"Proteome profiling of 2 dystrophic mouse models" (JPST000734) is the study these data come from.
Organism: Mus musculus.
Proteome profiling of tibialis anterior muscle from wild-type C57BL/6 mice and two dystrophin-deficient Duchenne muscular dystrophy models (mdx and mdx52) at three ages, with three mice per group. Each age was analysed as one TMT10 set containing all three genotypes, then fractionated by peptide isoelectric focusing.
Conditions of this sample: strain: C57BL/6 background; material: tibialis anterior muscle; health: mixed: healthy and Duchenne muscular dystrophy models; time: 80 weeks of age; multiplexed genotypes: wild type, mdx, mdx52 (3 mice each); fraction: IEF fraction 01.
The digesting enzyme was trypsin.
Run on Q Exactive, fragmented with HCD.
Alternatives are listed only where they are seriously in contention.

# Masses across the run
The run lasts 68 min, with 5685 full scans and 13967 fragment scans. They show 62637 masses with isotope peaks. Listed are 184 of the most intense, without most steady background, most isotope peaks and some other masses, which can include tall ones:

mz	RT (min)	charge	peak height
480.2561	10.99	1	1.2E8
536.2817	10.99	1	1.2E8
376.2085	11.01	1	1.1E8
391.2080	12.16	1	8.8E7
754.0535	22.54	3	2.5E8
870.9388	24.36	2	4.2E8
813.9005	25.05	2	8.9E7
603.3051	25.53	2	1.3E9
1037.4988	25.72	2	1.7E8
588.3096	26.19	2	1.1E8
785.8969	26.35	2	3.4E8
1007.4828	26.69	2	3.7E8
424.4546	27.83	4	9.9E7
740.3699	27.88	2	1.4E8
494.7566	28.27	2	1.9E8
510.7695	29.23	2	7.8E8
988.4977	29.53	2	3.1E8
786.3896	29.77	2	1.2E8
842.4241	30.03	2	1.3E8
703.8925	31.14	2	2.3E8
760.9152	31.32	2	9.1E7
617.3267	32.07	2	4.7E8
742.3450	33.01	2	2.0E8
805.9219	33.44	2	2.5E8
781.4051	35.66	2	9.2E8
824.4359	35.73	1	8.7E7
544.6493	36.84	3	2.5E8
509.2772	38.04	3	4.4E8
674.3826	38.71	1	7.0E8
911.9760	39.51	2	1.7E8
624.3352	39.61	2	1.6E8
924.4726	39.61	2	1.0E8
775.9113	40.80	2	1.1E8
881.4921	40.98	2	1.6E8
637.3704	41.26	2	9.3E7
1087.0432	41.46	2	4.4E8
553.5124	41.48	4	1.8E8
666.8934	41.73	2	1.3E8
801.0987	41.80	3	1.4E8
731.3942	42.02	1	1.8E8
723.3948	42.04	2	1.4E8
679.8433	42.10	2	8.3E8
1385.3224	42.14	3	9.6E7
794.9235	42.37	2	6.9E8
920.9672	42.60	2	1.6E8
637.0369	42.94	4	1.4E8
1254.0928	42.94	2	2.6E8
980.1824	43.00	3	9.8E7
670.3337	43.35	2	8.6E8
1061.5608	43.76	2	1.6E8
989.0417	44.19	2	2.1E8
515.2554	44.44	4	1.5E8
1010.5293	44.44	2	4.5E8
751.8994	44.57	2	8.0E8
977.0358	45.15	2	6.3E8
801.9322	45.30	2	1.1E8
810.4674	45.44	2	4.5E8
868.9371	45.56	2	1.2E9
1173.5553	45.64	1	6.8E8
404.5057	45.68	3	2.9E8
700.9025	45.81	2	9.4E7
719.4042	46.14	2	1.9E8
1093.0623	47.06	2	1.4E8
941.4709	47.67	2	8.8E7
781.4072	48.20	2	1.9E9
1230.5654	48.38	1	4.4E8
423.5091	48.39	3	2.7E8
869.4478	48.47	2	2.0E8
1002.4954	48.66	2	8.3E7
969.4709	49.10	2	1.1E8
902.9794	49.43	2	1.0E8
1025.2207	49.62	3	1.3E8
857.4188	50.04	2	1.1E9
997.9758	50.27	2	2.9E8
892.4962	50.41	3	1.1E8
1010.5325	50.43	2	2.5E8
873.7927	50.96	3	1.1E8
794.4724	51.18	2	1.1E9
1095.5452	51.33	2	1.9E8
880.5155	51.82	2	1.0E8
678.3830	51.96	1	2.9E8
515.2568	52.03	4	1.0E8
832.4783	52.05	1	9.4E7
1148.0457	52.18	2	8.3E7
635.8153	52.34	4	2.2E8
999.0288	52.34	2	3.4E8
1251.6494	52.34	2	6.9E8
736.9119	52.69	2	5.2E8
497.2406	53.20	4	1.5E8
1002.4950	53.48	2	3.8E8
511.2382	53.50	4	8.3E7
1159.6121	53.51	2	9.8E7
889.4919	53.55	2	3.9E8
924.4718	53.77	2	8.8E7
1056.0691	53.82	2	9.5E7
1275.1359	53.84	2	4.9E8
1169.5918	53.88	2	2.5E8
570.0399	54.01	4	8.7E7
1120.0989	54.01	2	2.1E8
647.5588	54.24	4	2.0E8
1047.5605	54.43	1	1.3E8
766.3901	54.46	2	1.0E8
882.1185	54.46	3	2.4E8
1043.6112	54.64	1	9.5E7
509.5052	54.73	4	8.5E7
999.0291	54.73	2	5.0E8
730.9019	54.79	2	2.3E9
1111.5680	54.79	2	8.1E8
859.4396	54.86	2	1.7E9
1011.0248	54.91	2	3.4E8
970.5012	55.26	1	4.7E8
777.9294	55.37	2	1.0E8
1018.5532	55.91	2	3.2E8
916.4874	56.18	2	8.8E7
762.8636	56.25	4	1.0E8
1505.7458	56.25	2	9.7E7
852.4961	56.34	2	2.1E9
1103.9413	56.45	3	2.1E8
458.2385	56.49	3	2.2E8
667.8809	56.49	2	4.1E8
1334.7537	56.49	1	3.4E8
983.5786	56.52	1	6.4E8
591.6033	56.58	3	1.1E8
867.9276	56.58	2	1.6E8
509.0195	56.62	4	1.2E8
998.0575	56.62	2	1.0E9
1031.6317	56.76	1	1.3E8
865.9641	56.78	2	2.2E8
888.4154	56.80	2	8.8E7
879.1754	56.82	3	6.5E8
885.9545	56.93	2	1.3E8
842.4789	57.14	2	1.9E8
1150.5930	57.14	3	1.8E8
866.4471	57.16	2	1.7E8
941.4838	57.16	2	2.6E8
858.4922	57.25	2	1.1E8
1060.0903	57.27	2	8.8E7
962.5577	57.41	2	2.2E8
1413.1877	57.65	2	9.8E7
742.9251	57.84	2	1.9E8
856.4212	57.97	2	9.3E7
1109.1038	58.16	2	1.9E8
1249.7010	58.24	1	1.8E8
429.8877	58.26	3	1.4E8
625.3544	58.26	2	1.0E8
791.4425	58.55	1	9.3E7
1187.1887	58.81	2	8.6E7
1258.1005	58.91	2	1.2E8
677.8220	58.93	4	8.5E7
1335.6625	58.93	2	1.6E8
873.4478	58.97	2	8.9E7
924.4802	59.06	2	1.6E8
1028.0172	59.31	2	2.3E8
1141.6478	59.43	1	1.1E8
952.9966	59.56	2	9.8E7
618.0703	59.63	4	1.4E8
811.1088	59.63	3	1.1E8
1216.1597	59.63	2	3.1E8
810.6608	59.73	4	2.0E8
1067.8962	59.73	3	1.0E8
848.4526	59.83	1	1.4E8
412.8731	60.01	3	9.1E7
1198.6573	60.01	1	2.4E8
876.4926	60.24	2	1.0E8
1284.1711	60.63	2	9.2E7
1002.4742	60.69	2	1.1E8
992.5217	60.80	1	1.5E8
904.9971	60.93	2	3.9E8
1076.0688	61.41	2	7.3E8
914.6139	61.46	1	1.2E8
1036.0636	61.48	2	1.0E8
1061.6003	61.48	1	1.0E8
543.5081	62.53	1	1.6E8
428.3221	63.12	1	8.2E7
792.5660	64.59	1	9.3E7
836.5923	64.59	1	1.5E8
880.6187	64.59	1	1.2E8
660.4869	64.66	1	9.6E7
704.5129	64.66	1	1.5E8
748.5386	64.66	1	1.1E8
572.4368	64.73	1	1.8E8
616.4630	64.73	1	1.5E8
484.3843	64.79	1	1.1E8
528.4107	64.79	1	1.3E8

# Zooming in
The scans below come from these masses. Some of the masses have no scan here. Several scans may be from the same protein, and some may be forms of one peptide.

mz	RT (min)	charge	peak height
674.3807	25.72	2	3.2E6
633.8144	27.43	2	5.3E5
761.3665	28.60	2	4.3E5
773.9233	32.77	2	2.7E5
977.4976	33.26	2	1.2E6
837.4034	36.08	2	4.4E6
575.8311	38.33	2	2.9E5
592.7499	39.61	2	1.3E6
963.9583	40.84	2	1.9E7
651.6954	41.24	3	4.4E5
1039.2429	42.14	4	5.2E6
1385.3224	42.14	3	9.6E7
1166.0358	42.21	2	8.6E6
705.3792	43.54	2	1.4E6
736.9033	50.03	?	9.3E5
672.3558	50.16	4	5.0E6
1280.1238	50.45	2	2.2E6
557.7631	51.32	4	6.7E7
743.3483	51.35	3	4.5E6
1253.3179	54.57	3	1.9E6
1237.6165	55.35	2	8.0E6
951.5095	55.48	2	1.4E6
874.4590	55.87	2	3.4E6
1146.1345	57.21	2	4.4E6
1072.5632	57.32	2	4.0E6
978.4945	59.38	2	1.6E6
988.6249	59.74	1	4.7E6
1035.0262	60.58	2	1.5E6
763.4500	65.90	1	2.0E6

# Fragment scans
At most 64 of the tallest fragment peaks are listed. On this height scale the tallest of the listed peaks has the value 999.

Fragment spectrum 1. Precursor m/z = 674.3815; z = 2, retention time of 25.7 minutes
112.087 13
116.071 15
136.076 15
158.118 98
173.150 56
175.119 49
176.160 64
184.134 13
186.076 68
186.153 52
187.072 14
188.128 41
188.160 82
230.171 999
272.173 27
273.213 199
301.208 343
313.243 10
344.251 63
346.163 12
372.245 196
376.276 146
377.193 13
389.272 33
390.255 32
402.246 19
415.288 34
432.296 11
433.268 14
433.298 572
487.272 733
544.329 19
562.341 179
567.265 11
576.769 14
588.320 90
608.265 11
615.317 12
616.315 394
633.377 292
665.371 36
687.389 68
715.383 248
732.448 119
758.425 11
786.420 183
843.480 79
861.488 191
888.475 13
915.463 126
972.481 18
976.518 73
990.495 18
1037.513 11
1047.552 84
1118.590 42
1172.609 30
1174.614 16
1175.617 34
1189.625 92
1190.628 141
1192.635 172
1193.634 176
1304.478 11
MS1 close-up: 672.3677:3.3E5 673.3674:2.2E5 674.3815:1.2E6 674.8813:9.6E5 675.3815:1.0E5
Best hit: (tmt)-AADEVAEGK(tmt) [0.99]
Peak annotations: 187.072: internal AD, 230.171: cleaved tag, 273.213: a1, 301.208: b1, 344.251: a2, 372.245: b2, 376.276: y1, 415.288: y2-H2O, 433.298: y2, 487.272: b3, 544.329: y3-H2O, 562.341: y3, 588.320: a4, 616.315: b4, 633.377: y4, 665.371: precursor-H2O++, 687.389: a5, 715.383: b5, 732.448: y5, 758.425: a6, 786.420: b6, 843.480: y6-H2O, 861.488: y6, 915.463: b7, 972.481: b8, 976.518: y7, 1047.552: y8

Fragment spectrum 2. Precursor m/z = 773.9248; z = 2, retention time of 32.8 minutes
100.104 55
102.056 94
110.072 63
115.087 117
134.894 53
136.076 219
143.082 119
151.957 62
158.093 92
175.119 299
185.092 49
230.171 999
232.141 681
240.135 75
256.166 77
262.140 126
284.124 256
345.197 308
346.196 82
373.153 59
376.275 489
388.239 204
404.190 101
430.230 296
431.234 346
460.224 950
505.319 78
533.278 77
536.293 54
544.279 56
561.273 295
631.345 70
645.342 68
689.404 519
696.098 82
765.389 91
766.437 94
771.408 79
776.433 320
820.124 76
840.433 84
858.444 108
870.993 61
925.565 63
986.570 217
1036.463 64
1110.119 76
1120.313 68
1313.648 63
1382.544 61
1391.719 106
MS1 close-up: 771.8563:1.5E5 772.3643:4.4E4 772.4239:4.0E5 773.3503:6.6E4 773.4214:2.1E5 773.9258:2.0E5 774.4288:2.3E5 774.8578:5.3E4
Best hit: (tmt)-DDTPLSPSEK(tmt) [0.99]
Peak annotations: 102.056: E immonium, 230.171: cleaved tag, 345.197: b1, 376.275: y1, 460.224: b2, 505.319: y2, 533.278: a3, 561.273: b3, 689.404: y4, 771.408: b5, 776.433: y5, 840.433: b6-H2O, 858.444: b6, 986.570: y7

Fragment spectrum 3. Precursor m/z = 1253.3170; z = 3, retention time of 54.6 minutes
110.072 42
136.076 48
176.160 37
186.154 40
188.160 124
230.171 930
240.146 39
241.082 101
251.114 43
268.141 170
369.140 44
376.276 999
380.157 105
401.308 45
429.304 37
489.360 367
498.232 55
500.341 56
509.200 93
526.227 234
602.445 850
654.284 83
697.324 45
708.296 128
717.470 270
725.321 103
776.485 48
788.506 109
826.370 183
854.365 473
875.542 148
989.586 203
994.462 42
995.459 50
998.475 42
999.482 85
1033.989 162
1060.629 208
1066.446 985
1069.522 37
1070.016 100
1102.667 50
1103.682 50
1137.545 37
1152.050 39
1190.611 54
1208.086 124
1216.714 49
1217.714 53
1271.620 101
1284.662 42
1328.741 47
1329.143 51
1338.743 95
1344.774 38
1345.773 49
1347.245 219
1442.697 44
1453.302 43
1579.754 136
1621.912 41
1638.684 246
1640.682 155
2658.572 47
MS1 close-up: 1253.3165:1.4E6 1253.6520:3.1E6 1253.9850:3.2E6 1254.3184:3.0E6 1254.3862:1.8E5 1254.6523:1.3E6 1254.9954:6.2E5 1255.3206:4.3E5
Best hit: (tmt)-EEQAEPDGTEVADK(tmt)AAYLQNLNSADLLK(tmt) with a potassium ion in place of a proton (+37.956 Da) (unlocalised) [0.90]
Peak annotations: 136.076: Y immonium, 230.171: cleaved tag, 376.276: y1, 401.308: internal K(tmt)A-CO, 429.304: internal K(tmt)A, 489.360: y2, 500.341: internal K(tmt)AA, 602.445: y3, 717.470: y4, 725.321: b4, 788.506: y5, 854.365: b5, 875.542: y6, 989.586: y7, 998.475: b14++, 1033.989: b15++, 1060.629: y15++, 1066.446: b7, 1069.522: b16++, 1102.667: y8, 1216.714: y9, 1217.714: y9 iso1, 1271.620: b19++, 1344.774: y10, 1345.773: y10 iso1, 1638.684: b13

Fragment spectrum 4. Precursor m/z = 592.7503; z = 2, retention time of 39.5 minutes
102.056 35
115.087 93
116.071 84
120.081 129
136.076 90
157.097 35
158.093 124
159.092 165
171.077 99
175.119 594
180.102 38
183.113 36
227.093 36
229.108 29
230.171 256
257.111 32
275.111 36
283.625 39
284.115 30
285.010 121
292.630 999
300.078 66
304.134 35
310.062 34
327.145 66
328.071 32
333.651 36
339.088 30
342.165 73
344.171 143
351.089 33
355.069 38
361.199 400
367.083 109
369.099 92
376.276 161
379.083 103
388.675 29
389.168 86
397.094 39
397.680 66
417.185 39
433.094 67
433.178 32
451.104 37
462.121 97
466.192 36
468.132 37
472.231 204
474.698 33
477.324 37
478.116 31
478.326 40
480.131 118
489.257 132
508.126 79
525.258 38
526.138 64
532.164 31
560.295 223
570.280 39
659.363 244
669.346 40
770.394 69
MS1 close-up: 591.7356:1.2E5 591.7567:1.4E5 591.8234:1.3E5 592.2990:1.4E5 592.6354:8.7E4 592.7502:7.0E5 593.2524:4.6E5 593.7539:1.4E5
Best hit: unknown

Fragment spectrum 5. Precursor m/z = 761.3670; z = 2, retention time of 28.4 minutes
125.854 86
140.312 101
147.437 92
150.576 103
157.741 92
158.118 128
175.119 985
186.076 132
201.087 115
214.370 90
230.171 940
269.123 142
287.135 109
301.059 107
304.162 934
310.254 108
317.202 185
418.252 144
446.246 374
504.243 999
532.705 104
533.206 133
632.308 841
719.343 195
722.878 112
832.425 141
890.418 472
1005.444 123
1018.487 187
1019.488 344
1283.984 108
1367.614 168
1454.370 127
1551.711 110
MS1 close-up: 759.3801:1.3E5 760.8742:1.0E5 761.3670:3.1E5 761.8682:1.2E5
Best hit: (tmt)-SEADSLADAEER [0.99]
Peak annotations: 175.119: y1, 201.087: internal EA, 230.171: cleaved tag, 287.135: y2-NH3, 304.162: y2, 317.202: b1, 418.252: a2, 446.246: b2, 504.243: y4, 632.308: b4, 719.343: b5, 832.425: b6, 890.418: y8, 1005.444: y9, 1018.487: b8

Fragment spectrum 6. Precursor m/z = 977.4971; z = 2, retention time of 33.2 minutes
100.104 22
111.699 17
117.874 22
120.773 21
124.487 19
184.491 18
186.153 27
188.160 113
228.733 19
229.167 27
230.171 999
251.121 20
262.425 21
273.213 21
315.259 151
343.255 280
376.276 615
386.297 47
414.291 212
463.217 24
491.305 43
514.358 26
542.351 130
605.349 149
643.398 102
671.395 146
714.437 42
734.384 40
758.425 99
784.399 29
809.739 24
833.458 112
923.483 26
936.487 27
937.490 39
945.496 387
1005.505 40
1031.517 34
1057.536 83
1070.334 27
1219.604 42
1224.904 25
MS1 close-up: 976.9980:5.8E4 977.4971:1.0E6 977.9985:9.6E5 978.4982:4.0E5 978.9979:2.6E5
Best hit: (tmt)-LAQESTM(ox)DVENDK(tmt) [0.99]
Peak annotations: 230.171: cleaved tag, 315.259: a1, 343.255: b1, 376.276: y1, 386.297: a2, 414.291: b2, 491.305: y2, 514.358: a3, 542.351: b3, 605.349: y3, 643.398: a4, 671.395: b4, 734.384: y4, 758.425: b5, 833.458: y5, 945.496: precursor-CH4SO++, 1031.517: y7-CH4SO, 1057.536: b8-CH4SO, 1219.604: y9-CH4SO

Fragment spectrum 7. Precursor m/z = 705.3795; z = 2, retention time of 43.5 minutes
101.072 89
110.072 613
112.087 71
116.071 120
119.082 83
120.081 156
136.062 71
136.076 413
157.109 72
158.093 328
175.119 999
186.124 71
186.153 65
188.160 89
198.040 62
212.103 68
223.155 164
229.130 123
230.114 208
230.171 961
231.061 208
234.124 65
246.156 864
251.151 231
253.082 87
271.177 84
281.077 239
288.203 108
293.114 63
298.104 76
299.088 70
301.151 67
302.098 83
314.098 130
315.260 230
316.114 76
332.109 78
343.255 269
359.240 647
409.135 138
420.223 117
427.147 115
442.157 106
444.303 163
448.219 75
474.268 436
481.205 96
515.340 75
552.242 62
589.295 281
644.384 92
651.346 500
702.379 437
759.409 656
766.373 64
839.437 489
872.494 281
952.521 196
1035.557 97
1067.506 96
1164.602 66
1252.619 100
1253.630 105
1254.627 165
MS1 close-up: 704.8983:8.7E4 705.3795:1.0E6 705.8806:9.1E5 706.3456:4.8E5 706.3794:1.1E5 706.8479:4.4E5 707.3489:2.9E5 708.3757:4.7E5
Best hit: (tmt)-LTAEDLYEAR [0.99]
Peak annotations: 112.087: R-NH3 immonium, 136.076: Y immonium, 157.109: y1-H2O, 158.093: y1-NH3, 175.119: y1, 229.130: y2-NH3, 230.171: cleaved tag, 246.156: y2, 298.104: internal AED-H2O, 315.260: a1, 316.114: internal AED, 343.255: b1, 444.303: b2, 515.340: b3, 644.384: b4, 651.346: y5, 759.409: b5, 766.373: y6, 872.494: b6, 1035.557: b7, 1067.506: y9, 1164.602: b8

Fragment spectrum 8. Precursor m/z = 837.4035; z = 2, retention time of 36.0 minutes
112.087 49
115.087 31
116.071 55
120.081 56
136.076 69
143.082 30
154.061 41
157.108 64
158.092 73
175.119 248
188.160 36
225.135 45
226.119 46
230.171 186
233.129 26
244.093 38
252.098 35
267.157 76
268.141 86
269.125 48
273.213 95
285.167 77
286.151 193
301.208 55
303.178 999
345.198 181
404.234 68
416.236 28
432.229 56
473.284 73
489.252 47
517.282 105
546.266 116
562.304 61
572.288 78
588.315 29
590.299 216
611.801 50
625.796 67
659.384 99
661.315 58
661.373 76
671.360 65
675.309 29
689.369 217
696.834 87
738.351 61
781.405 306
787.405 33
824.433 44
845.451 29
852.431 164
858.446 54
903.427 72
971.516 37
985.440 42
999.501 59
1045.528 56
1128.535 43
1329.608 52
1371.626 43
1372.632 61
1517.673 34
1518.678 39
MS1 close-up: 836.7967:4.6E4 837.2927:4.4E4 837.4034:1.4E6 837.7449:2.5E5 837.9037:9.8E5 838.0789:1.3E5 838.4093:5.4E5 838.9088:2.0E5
Best hit: (tmt)-DSGTVYFEAGDQR [0.99]
Peak annotations: 112.087: R-NH3 immonium, 120.081: F immonium, 136.076: Y immonium, 157.108: y1-H2O, 158.092: y1-NH3, 175.119: y1, 230.171: cleaved tag, 244.093: internal DQ, 285.167: y2-H2O, 286.151: y2-NH3, 303.178: y2, 345.198: b1, 404.234: a2, 432.229: b2, 489.252: b3, 546.266: y5, 562.304: a4, 572.288: b4-H2O, 590.299: b4, 661.373: a5, 671.360: b5-H2O, 675.309: y6, 689.369: b5, 824.433: a6, 852.431: b6, 985.440: y8, 999.501: b7, 1128.535: b8, 1329.608: y12, 1371.626: b11, 1372.632: b11 iso1

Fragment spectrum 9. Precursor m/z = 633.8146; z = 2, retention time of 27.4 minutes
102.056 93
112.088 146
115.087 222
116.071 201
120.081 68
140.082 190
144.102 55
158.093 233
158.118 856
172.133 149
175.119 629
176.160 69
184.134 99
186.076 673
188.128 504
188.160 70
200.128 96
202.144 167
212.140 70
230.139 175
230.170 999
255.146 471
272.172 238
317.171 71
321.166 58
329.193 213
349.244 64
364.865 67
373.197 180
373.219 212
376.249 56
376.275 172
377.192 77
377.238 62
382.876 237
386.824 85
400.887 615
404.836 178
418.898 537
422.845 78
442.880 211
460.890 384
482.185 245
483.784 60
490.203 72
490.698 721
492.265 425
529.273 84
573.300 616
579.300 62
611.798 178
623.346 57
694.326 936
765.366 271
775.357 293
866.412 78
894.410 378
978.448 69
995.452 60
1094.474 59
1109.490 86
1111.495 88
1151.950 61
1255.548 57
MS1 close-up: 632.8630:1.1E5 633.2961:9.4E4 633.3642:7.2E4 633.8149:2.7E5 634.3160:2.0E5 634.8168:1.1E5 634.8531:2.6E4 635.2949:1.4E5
Best hit: (tmt)-FDSDAETPR [0.99]
Peak annotations: 102.056: E immonium, 112.088: R-NH3 immonium, 120.081: F immonium, 158.093: y1-NH3, 175.119: y1, 230.170: cleaved tag, 255.146: y2-NH3, 272.172: y2, 349.244: a1, 373.219: y3, 377.238: b1, 492.265: b2, 573.300: y5, 579.300: b3, 694.326: b4, 765.366: b5, 775.357: y7, 866.412: a6, 894.410: b6, 995.452: b7

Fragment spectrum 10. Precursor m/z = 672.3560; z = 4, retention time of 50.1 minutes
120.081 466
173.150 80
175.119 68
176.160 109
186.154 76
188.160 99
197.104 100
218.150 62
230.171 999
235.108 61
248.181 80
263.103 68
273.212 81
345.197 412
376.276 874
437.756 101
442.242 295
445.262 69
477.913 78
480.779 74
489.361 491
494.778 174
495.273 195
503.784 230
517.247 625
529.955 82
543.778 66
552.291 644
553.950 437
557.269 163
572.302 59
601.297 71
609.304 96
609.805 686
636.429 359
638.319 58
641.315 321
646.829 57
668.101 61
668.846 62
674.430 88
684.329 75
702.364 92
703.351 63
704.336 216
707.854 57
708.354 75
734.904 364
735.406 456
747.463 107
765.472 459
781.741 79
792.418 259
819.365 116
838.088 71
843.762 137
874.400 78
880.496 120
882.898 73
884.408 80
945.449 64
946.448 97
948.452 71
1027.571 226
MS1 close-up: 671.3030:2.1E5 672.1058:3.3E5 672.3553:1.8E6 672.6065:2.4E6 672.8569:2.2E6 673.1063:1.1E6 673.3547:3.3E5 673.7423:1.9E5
Best hit: (tmt)-DGDK(tmt)NN(deam)DGRIDFDEFLK(tmt) [0.80]; else (tmt)-DGDK(tmt)N(deam)NDGRIDFDEFLK(tmt) [0.20]
The fragments leave the site open.
Peak annotations (top candidate): 120.081: F immonium, 230.171: cleaved tag, 235.108: internal DF-CO, 263.103: internal DF, 345.197: b1, 376.276: y1, 437.756: b4++, 442.242: internal DGRI, 477.913: b9+++, 489.361: y2, 494.778: b5++, 517.247: b3, 543.778: b6-NH3++, 552.291: b6++, 553.950: b11+++, 601.297: b7-NH3++, 609.805: b7++, 636.429: y3, 638.319: b8++, 641.315: b13+++, 668.101: precursor-NH3++++, 684.329: b14+++, 702.364: internal DK(tmt)NN(deam), 707.854: b9-NH3++, 708.354: b9-NH3++ iso1, 734.904: y10++, 735.406: y10++ iso1, 747.463: y4-H2O, 765.472: y4, 792.418: y11++, 880.496: y5, 1027.571: y6

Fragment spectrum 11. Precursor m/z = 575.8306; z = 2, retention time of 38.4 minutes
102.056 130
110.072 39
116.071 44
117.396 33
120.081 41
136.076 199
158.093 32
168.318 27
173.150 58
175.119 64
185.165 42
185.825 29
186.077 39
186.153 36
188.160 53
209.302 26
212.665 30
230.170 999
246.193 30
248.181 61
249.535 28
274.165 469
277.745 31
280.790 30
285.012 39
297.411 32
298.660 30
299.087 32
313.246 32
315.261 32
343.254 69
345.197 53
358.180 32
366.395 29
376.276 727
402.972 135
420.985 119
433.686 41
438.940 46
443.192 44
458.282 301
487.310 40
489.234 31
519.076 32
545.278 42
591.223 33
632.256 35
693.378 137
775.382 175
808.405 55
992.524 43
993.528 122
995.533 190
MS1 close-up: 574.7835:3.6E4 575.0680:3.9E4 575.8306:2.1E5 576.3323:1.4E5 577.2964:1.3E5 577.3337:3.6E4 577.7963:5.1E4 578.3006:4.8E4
Best hit: unidentified

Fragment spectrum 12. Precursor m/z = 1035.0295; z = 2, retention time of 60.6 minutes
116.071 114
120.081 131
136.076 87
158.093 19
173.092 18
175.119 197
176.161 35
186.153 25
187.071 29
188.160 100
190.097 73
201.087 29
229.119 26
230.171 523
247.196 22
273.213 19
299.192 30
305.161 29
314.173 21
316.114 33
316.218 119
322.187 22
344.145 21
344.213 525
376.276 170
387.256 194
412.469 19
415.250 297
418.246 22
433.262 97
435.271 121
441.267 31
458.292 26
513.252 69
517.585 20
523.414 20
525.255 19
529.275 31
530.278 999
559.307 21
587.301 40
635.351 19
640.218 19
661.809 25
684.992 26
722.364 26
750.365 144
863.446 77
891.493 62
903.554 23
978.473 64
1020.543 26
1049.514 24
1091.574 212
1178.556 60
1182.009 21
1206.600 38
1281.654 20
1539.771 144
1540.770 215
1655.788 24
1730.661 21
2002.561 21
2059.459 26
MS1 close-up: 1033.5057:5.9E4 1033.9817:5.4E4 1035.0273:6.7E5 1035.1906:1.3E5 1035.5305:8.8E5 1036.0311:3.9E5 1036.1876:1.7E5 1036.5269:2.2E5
Best hit: (tmt)-NADGYIDAEE(me)LAEIFR [0.85]
Peak annotations: 120.081: F immonium, 136.076: Y immonium, 158.093: y1-NH3, 173.092: internal AE-CO, 175.119: y1, 187.071: internal AD, 201.087: internal AE, 229.119: internal ID, 230.171: cleaved tag, 305.161: y2-NH3, 314.173: internal LAE, 316.114: internal DAE, 316.218: a1, 322.187: y2, 344.145: internal AEE(me), 344.213: b1, 387.256: a2, 415.250: b2, 418.246: y3-NH3, 435.271: y3, 513.252: b3-NH3, 530.278: b3, 559.307: a4, 587.301: b4, 635.351: y5, 722.364: a5, 750.365: b5, 863.446: b6, 891.493: y7, 978.473: b7, 1020.543: y8, 1049.514: b8, 1091.574: y9, 1178.556: b9, 1206.600: y10, 1539.771: y13, 1540.770: y13 iso1

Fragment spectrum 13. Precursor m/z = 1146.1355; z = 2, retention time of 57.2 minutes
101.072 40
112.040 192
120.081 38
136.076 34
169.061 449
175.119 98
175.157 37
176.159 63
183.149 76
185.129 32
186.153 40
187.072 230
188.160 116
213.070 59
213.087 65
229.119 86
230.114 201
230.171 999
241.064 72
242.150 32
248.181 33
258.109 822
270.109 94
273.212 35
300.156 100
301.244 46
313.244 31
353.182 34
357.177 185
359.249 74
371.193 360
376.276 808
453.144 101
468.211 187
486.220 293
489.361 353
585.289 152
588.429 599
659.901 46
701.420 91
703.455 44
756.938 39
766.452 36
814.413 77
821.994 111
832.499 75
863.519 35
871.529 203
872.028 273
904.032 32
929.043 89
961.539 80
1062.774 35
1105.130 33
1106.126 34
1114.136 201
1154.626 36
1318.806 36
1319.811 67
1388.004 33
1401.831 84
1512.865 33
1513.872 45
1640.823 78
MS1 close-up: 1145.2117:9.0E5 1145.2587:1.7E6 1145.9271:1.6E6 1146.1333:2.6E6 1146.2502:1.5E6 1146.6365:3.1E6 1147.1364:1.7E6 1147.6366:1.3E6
Best hit: (ac)-SGALDVLQM(ox)K(tmt)EEDVLK(tmt) [0.99]
Peak annotations: 101.072: Q immonium, 169.061: b2-H2O, 185.129: internal AL, 187.072: b2, 229.119: internal LD, 230.114: a3, 230.171: cleaved tag, 242.150: internal LQ, 258.109: b3, 300.156: internal ALD, 353.182: b4-H2O, 357.177: internal GALD, 359.249: y1-NH3, 371.193: b4, 376.276: y1, 468.211: b5-H2O, 486.220: b5, 489.361: y2, 585.289: b6, 588.429: y3, 703.455: y4, 832.499: y5, 961.539: y6, 1114.136: precursor-CH4SO++, 1318.806: y7, 1401.831: y8-CH4SO

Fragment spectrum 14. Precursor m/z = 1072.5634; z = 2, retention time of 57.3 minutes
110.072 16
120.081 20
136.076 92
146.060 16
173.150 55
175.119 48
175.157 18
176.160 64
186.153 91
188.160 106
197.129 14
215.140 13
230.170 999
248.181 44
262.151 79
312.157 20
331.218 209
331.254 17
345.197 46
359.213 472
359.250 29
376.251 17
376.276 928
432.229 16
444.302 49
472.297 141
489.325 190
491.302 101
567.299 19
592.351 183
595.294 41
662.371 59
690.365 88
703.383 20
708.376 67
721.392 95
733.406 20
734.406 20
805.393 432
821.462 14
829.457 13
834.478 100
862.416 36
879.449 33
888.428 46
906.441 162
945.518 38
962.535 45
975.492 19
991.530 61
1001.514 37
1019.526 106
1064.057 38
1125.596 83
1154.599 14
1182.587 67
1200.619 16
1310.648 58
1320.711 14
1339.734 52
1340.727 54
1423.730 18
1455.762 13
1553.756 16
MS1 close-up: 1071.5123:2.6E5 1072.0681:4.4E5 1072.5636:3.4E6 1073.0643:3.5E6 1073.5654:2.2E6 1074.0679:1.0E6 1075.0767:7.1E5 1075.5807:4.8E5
Best hit: (tmt)-ELW(diox)DTLYQLETDK(tmt) [0.90]
Peak annotations: 136.076: Y immonium, 197.129: internal TL-H2O, 215.140: internal TL, 230.170: cleaved tag, 331.218: a1, 359.213: b1, 359.250: y1-NH3, 376.276: y1, 444.302: a2, 472.297: b2, 491.302: y2, 592.351: y3, 662.371: a3, 690.365: b3, 703.383: y4-H2O, 721.392: y4, 805.393: b4, 834.478: y5, 888.428: b5-H2O, 906.441: b5, 945.518: y6-NH3, 962.535: y6, 991.530: a6, 1001.514: b6-H2O, 1019.526: b6, 1064.057: precursor-NH3++, 1125.596: y7, 1154.599: a7, 1182.587: b7, 1310.648: b8, 1339.734: y9, 1340.727: y9 iso1, 1423.730: b9

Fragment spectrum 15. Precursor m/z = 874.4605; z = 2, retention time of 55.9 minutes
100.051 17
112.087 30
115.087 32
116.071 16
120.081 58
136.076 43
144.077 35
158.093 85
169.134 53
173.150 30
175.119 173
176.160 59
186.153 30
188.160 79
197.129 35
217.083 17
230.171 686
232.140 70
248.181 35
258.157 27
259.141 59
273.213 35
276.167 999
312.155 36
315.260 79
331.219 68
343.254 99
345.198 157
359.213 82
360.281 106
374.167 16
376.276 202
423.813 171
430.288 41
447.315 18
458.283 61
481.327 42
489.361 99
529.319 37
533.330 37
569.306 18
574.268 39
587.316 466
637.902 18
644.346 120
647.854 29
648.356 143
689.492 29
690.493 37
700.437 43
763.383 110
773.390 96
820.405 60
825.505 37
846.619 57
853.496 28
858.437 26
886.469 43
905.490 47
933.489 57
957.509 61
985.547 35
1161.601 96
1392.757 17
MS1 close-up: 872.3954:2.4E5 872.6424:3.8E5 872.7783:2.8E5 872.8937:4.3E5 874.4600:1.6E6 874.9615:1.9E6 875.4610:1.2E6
Best hit: (tmt)-LW(kyn)DDGIIDPVDTR [0.90]
Peak annotations: 112.087: R-NH3 immonium, 158.093: y1-NH3, 169.134: internal PV-CO, 175.119: y1, 197.129: internal PV, 217.083: internal DT, 230.171: cleaved tag, 258.157: y2-H2O, 259.141: y2-NH3, 276.167: y2, 312.155: internal DPV, 315.260: a1, 343.254: b1, 374.167: y3-NH3, 533.330: b2, 569.306: y5-H2O, 587.316: y5, 648.356: b3, 763.383: b4, 820.405: b5, 905.490: a6, 933.489: b6, 1161.601: b8

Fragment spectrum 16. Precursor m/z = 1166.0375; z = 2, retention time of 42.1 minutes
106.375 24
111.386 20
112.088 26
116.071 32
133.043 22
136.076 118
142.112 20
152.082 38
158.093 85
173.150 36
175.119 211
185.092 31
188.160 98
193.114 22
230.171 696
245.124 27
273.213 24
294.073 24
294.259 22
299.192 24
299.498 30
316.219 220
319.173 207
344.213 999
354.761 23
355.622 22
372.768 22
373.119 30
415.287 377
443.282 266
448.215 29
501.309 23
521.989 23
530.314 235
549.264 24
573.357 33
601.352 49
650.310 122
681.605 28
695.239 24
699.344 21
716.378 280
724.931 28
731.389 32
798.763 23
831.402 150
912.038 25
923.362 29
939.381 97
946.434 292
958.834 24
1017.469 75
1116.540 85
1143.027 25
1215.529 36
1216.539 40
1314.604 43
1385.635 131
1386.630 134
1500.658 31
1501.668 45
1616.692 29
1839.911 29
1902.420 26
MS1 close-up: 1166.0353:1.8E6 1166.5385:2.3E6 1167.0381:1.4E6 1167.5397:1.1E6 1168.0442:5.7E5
Best hit: (tmt)-NVSADDDAVYIC(cam)ETTEGSR [0.99]
Peak annotations: 112.088: R-NH3 immonium, 133.043: C(cam) immonium, 136.076: Y immonium, 158.093: y1-NH3, 175.119: y1, 230.171: cleaved tag, 245.124: y2-NH3, 316.219: a1, 319.173: y3, 344.213: b1, 415.287: a2, 443.282: b2, 448.215: y4, 530.314: b3, 549.264: y5, 573.357: a4, 601.352: b4, 650.310: y6, 699.344: b5-NH3, 716.378: b5, 831.402: b6, 939.381: y8, 946.434: b7, 1017.469: b8, 1116.540: b9, 1215.529: y10, 1216.539: y10 iso1, 1314.604: y11, 1385.635: y12, 1386.630: y12 iso1, 1500.658: y13, 1501.668: y13 iso1

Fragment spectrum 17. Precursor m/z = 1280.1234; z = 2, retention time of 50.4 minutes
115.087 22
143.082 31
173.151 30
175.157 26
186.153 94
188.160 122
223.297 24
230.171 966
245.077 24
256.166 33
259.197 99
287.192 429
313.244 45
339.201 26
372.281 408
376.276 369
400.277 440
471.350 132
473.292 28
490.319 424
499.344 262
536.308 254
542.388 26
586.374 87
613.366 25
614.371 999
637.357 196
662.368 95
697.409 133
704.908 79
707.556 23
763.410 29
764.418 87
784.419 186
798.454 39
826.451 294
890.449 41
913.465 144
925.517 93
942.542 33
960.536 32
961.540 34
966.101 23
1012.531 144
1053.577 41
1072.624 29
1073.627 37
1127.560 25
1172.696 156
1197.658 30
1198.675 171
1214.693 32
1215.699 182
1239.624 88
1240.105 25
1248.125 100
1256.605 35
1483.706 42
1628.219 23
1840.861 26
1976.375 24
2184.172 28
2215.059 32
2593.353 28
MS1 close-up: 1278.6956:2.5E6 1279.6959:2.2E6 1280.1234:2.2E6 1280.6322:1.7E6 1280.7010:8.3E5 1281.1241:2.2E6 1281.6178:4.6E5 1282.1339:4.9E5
Best hit: (tmt)-GLVDM(ox)EVQADEDVEFTC(cam)K(tmt) [0.99]
Peak annotations: 230.171: cleaved tag, 245.077: internal DE, 259.197: a1, 287.192: b1, 372.281: a2, 376.276: y1, 400.277: b2, 471.350: a3, 499.344: b3, 536.308: y2, 586.374: a4, 614.371: b4, 637.357: y3, 697.409: b5-CH4SO, 784.419: y4, 826.451: b6-CH4SO, 890.449: b6, 913.465: y5, 925.517: b7-CH4SO, 1012.531: y6, 1053.577: b8-CH4SO, 1127.560: y7, 1248.125: precursor-CH4SO++, 1256.605: y8, 1483.706: b12-CH4SO

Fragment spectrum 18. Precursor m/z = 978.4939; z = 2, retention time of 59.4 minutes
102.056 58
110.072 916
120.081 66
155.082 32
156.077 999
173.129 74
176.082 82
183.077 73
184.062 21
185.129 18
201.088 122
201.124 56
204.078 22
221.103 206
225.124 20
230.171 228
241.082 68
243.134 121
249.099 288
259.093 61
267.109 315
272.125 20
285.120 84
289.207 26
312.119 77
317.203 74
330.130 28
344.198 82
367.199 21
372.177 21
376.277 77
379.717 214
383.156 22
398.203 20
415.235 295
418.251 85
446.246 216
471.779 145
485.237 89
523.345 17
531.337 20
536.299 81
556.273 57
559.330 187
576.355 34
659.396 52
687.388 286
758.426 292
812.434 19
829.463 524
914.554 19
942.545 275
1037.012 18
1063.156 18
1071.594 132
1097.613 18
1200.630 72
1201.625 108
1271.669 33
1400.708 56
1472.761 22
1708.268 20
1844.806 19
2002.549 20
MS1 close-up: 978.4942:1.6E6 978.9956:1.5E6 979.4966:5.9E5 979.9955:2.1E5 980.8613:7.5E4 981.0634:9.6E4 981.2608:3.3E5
Best hit: (tmt)-SELQAALEEAEASLEH [0.99]
Peak annotations: 102.056: E immonium, 110.072: H immonium, 156.077: y1, 173.129: internal SL-CO, 183.077: internal EA-H2O, 185.129: internal AL, 201.088: internal EA, 201.124: internal SL, 225.124: internal EL-H2O, 230.171: cleaved tag, 241.082: internal EE-H2O, 243.134: internal EL, 259.093: internal EE, 267.109: y2-H2O, 272.125: internal AEA, 285.120: y2, 289.207: a1, 312.119: internal EEA-H2O, 317.203: b1, 330.130: internal EEA, 372.177: internal LEE, 398.203: y3, 418.251: a2, 446.246: b2, 485.237: y4, 531.337: a3, 556.273: y5, 559.330: b3, 659.396: a4, 687.388: b4, 758.426: b5, 812.434: b6-NH3, 829.463: b6, 914.554: a7, 942.545: b7, 1071.594: b8, 1200.630: b9, 1271.669: b10, 1400.708: b11

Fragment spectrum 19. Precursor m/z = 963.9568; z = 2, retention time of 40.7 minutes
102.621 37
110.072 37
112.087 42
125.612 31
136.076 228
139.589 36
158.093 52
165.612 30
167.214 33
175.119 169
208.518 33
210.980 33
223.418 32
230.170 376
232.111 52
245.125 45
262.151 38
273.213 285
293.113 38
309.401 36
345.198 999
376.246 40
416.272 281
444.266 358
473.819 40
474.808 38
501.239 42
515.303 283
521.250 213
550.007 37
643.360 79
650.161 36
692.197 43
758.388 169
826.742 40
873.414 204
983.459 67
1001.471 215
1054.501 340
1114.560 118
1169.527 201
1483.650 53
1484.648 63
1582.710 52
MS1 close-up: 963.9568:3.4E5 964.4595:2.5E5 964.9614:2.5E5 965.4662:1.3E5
Best hit: (tmt)-DVAQDDAGLYEC(cam)VSR [0.99]
Peak annotations: 112.087: R-NH3 immonium, 136.076: Y immonium, 158.093: y1-NH3, 175.119: y1, 230.170: cleaved tag, 245.125: y2-NH3, 262.151: y2, 293.113: internal YE, 345.198: b1, 416.272: a2, 444.266: b2, 515.303: b3, 521.250: y4, 643.360: b4, 758.388: b5, 873.414: b6, 983.459: y8, 1001.471: b8, 1054.501: y9, 1114.560: b9, 1169.527: y10, 1483.650: y13, 1484.648: y13 iso1, 1582.710: y14

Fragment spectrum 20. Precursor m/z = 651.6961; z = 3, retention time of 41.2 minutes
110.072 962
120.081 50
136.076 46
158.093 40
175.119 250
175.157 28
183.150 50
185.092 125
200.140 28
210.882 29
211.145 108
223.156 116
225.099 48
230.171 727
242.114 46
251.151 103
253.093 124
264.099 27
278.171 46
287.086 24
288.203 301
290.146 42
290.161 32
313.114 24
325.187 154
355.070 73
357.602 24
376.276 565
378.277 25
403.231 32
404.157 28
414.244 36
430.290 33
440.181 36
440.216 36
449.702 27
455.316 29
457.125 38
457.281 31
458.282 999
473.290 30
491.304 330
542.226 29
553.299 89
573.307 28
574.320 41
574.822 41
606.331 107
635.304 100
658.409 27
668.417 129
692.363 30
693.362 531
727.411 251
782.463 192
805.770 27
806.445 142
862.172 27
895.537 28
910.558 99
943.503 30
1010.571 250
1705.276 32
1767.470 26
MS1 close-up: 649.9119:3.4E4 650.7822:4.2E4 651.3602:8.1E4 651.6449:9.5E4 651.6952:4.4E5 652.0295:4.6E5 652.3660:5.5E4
Best hit: (tmt)-K(succ)PLNIDHLSDDK(tmt) [0.90]
Peak annotations: 110.072: H immonium, 183.150: internal PL-CO, 211.145: internal PL, 223.156: internal HL-CO, 225.099: internal DH-CO, 230.171: cleaved tag, 251.151: internal HL, 253.093: internal DH, 278.171: b2++, 325.187: internal PLN, 376.276: y1, 430.290: a1, 458.282: b1, 473.290: y2-H2O, 491.304: y2, 553.299: internal PLNID, 574.320: b7++, 574.822: b7++ iso1, 606.331: y3, 668.417: b3, 693.362: y4, 782.463: b4, 806.445: y5, 943.503: y6, 1010.571: b6

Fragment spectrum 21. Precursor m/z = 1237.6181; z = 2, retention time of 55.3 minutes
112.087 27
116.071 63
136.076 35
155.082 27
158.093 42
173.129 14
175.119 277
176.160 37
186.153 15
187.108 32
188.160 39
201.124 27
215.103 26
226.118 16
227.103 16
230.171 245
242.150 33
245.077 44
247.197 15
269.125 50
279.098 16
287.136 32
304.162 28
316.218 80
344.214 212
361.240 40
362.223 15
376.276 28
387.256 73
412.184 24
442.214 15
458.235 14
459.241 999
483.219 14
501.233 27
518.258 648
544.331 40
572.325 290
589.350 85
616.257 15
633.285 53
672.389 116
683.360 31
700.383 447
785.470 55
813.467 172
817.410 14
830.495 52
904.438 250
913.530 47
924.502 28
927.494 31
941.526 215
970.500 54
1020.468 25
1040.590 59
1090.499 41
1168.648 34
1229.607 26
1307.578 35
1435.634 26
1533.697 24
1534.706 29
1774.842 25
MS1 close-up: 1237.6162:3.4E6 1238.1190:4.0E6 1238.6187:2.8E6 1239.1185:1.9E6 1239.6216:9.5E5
Best hit: (tmt)-NDLQLQVQSEADSLADAE(me)ER [0.85]
Peak annotations: 112.087: R-NH3 immonium, 158.093: y1-NH3, 173.129: internal SL-CO, 175.119: y1, 187.108: internal AE(me)-CO, 201.124: internal SL, 215.103: internal AE(me), 230.171: cleaved tag, 242.150: internal LQ, 287.136: y2-NH3, 304.162: y2, 316.218: a1, 344.214: b1, 442.214: b2-NH3, 459.241: b2, 501.233: y4-NH3, 518.258: y4, 544.331: a3, 572.325: b3, 616.257: y5-NH3, 633.285: y5, 672.389: a4, 683.360: b4-NH3, 700.383: b4, 785.470: a5, 813.467: b5, 817.410: y7, 904.438: y8, 913.530: a6, 924.502: b6-NH3, 941.526: b6, 1040.590: b7, 1090.499: y10, 1168.648: b8, 1533.697: y14, 1534.706: y14 iso1, 1774.842: y16

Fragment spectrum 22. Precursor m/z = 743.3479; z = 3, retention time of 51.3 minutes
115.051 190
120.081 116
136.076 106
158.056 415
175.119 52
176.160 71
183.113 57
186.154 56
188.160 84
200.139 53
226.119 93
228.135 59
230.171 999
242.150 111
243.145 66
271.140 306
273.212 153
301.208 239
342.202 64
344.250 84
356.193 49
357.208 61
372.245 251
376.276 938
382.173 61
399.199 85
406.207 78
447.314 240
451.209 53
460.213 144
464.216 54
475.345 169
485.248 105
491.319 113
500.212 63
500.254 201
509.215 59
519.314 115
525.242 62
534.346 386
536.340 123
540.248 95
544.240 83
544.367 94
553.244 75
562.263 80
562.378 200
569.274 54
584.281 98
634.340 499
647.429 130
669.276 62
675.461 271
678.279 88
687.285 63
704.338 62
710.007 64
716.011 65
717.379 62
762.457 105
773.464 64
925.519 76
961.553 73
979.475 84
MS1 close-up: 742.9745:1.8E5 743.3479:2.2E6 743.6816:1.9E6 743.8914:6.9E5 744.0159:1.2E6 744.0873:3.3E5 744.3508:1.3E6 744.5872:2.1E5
Best hit: (tmt)-AAFDM(ox)FDADGGGDISVK(tmt) plus a calcium ion in place of two protons (+37.947 Da), site not determined [0.90]
Peak annotations: 120.081: F immonium, 230.171: cleaved tag, 273.212: a1, 301.208: b1, 344.250: a2, 372.245: b2, 376.276: y1, 406.207: y5-NH3++, 475.345: y2, 491.319: a3, 500.254: y8++, 519.314: b3, 544.367: y3-H2O, 562.378: y3, 584.281: y10-H2O++, 634.340: b4, 675.461: y4, 717.379: b5-CH4SO, 979.475: b7-CH4SO

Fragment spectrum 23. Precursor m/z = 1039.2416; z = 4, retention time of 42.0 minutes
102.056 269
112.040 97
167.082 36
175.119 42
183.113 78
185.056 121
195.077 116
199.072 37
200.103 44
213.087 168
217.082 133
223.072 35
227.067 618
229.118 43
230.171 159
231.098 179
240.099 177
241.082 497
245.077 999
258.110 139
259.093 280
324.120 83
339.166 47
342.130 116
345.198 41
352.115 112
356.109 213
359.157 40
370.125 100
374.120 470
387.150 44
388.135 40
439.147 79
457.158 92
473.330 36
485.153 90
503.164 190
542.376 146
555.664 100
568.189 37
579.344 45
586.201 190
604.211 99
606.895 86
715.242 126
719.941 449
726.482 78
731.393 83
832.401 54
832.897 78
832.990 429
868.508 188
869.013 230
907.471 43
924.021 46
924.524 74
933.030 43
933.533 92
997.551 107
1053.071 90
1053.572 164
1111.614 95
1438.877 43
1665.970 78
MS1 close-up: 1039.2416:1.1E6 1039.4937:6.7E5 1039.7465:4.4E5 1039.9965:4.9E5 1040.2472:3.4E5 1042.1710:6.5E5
Best hit: (ac)-SDEETEQVEEEAQEEEVQEEAPEPEEK(tmt)PRPK(tmt) [0.90]
Peak annotations: 102.056: a1, 200.103: internal AQ, 213.087: internal ET-H2O, 217.082: a2, 227.067: b2-H2O, 229.118: internal VE, 230.171: cleaved tag, 231.098: internal ET, 240.099: internal EQ-H2O, 241.082: internal EE-H2O, 245.077: b2, 258.110: internal EQ, 259.093: internal EE, 356.109: b3-H2O, 359.157: internal TEQ, 370.125: internal EEE-H2O, 374.120: b3, 387.150: internal QEE, 388.135: internal EEE, 473.330: y2, 485.153: b4-H2O, 503.164: b4, 542.376: y5++, 555.664: y10+++, 579.344: y11+++, 586.201: b5-H2O, 604.211: b5, 606.895: y6++, 715.242: b6-H2O, 719.941: y8++, 726.482: y4, 832.990: y10++, 868.508: y11++, 869.013: y11++ iso1, 924.021: y12-H2O++, 924.524: y12-NH3++, 933.030: y12++, 933.533: y12++ iso1, 997.551: y13++, 1053.071: y14-NH3++, 1053.572: y14-NH3++ iso1, 1438.877: y8

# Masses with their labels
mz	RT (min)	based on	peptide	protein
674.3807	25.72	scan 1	(tmt)-AADEVAEGK(tmt)	Fh
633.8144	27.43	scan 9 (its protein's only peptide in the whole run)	(tmt)-FDSDAETPR	H2-Q10 (rests on one peptide)
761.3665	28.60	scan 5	(tmt)-SEADSLADAEER	Myh1 (or a close relative)
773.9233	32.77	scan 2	(tmt)-DDTPLSPSEK(tmt)	Obscn
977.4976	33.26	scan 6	(tmt)-LAQESTM(ox)DVENDK(tmt)	Myh1
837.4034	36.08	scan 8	(tmt)-DSGTVYFEAGDQR	Obscn
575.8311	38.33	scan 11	unassigned	-
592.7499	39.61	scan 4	unassigned	-
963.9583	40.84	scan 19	(tmt)-DVAQDDAGLYEC(cam)VSR	Obscn
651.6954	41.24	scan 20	(tmt)-K(succ)PLNIDHLSDDK(tmt)	Tnnt3
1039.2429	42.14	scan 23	(ac)-SDEETEQVEEEAQEEEVQEEAPEPEEK(tmt)PRPK(tmt)	a variant or close relative of Tnnt3
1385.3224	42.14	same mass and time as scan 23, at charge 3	(ac)-SDEETEQVEEEAQEEEVQEEAPEPEEK(tmt)PRPK(tmt)	a variant or close relative of Tnnt3
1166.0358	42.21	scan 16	(tmt)-NVSADDDAVYIC(cam)ETTEGSR	Obscn
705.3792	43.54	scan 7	(tmt)-LTAEDLYEAR	Plec
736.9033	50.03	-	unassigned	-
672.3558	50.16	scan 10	(tmt)-DGDK(tmt)NN(deam)DGRIDFDEFLK(tmt) (site uncertain)	Tnnc2
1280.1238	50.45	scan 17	(tmt)-GLVDM(ox)EVQADEDVEFTC(cam)K(tmt)	Obscn
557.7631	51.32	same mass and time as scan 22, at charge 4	(tmt)-AAFDM(ox)FDADGGGDISVK(tmt) with a calcium ion in place of two protons (+37.947 Da) (unlocalised)	Tnnc2
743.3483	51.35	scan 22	(tmt)-AAFDM(ox)FDADGGGDISVK(tmt) with a calcium ion in place of two protons (+37.947 Da); the site is not settled	Tnnc2
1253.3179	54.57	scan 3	(tmt)-EEQAEPDGTEVADK(tmt)AAYLQNLNSADLLK(tmt) with a potassium ion in place of a proton (+37.956 Da) (unlocalised)	Myh1
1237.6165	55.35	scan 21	(tmt)-NDLQLQVQSEADSLADAE(me)ER	Myh1 (or a close relative)
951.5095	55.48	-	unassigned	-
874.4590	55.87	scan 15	(tmt)-LW(kyn)DDGIIDPVDTR	Mccc2
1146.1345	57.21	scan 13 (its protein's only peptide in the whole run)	(ac)-SGALDVLQM(ox)K(tmt)EEDVLK(tmt)	Rpsa (rests on one peptide)
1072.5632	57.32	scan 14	(tmt)-ELW(diox)DTLYQLETDK(tmt)	Tnnt3
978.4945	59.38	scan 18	(tmt)-SELQAALEEAEASLEH	Myh1
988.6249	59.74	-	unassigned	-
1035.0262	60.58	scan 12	(tmt)-NADGYIDAEE(me)LAEIFR	Tnnc2
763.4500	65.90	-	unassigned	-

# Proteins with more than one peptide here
- Scans 2, 8, 16, 17 and 19: 5 peptides of Obscurin (Obscn, A2AAJ9). These scans cover residues 391-409, 765-779, 2936-2945, 3504-3516 and 5109-5126 of its 8886 residues.
- Scans 3, 5, 6, 18 and 21: 5 peptides of Myosin-1 (Myh1, Q5SX40). These scans cover residues 373-400, 892-911, 1068-1080 and 1545-1560 of its 1942 residues. 2 of the peptides could also come from a close relative.
- Scans 10, 12 and 22: 3 peptides of Troponin C, skeletal muscle (Tnnc2, P20801). These scans cover residues 22-38, 106-121 and 138-154 of its 160 residues.
- Scans 14, 20 and 23: 3 peptides of Troponin T, fast skeletal muscle (Tnnt3, Q9QZ47) or of its close relatives.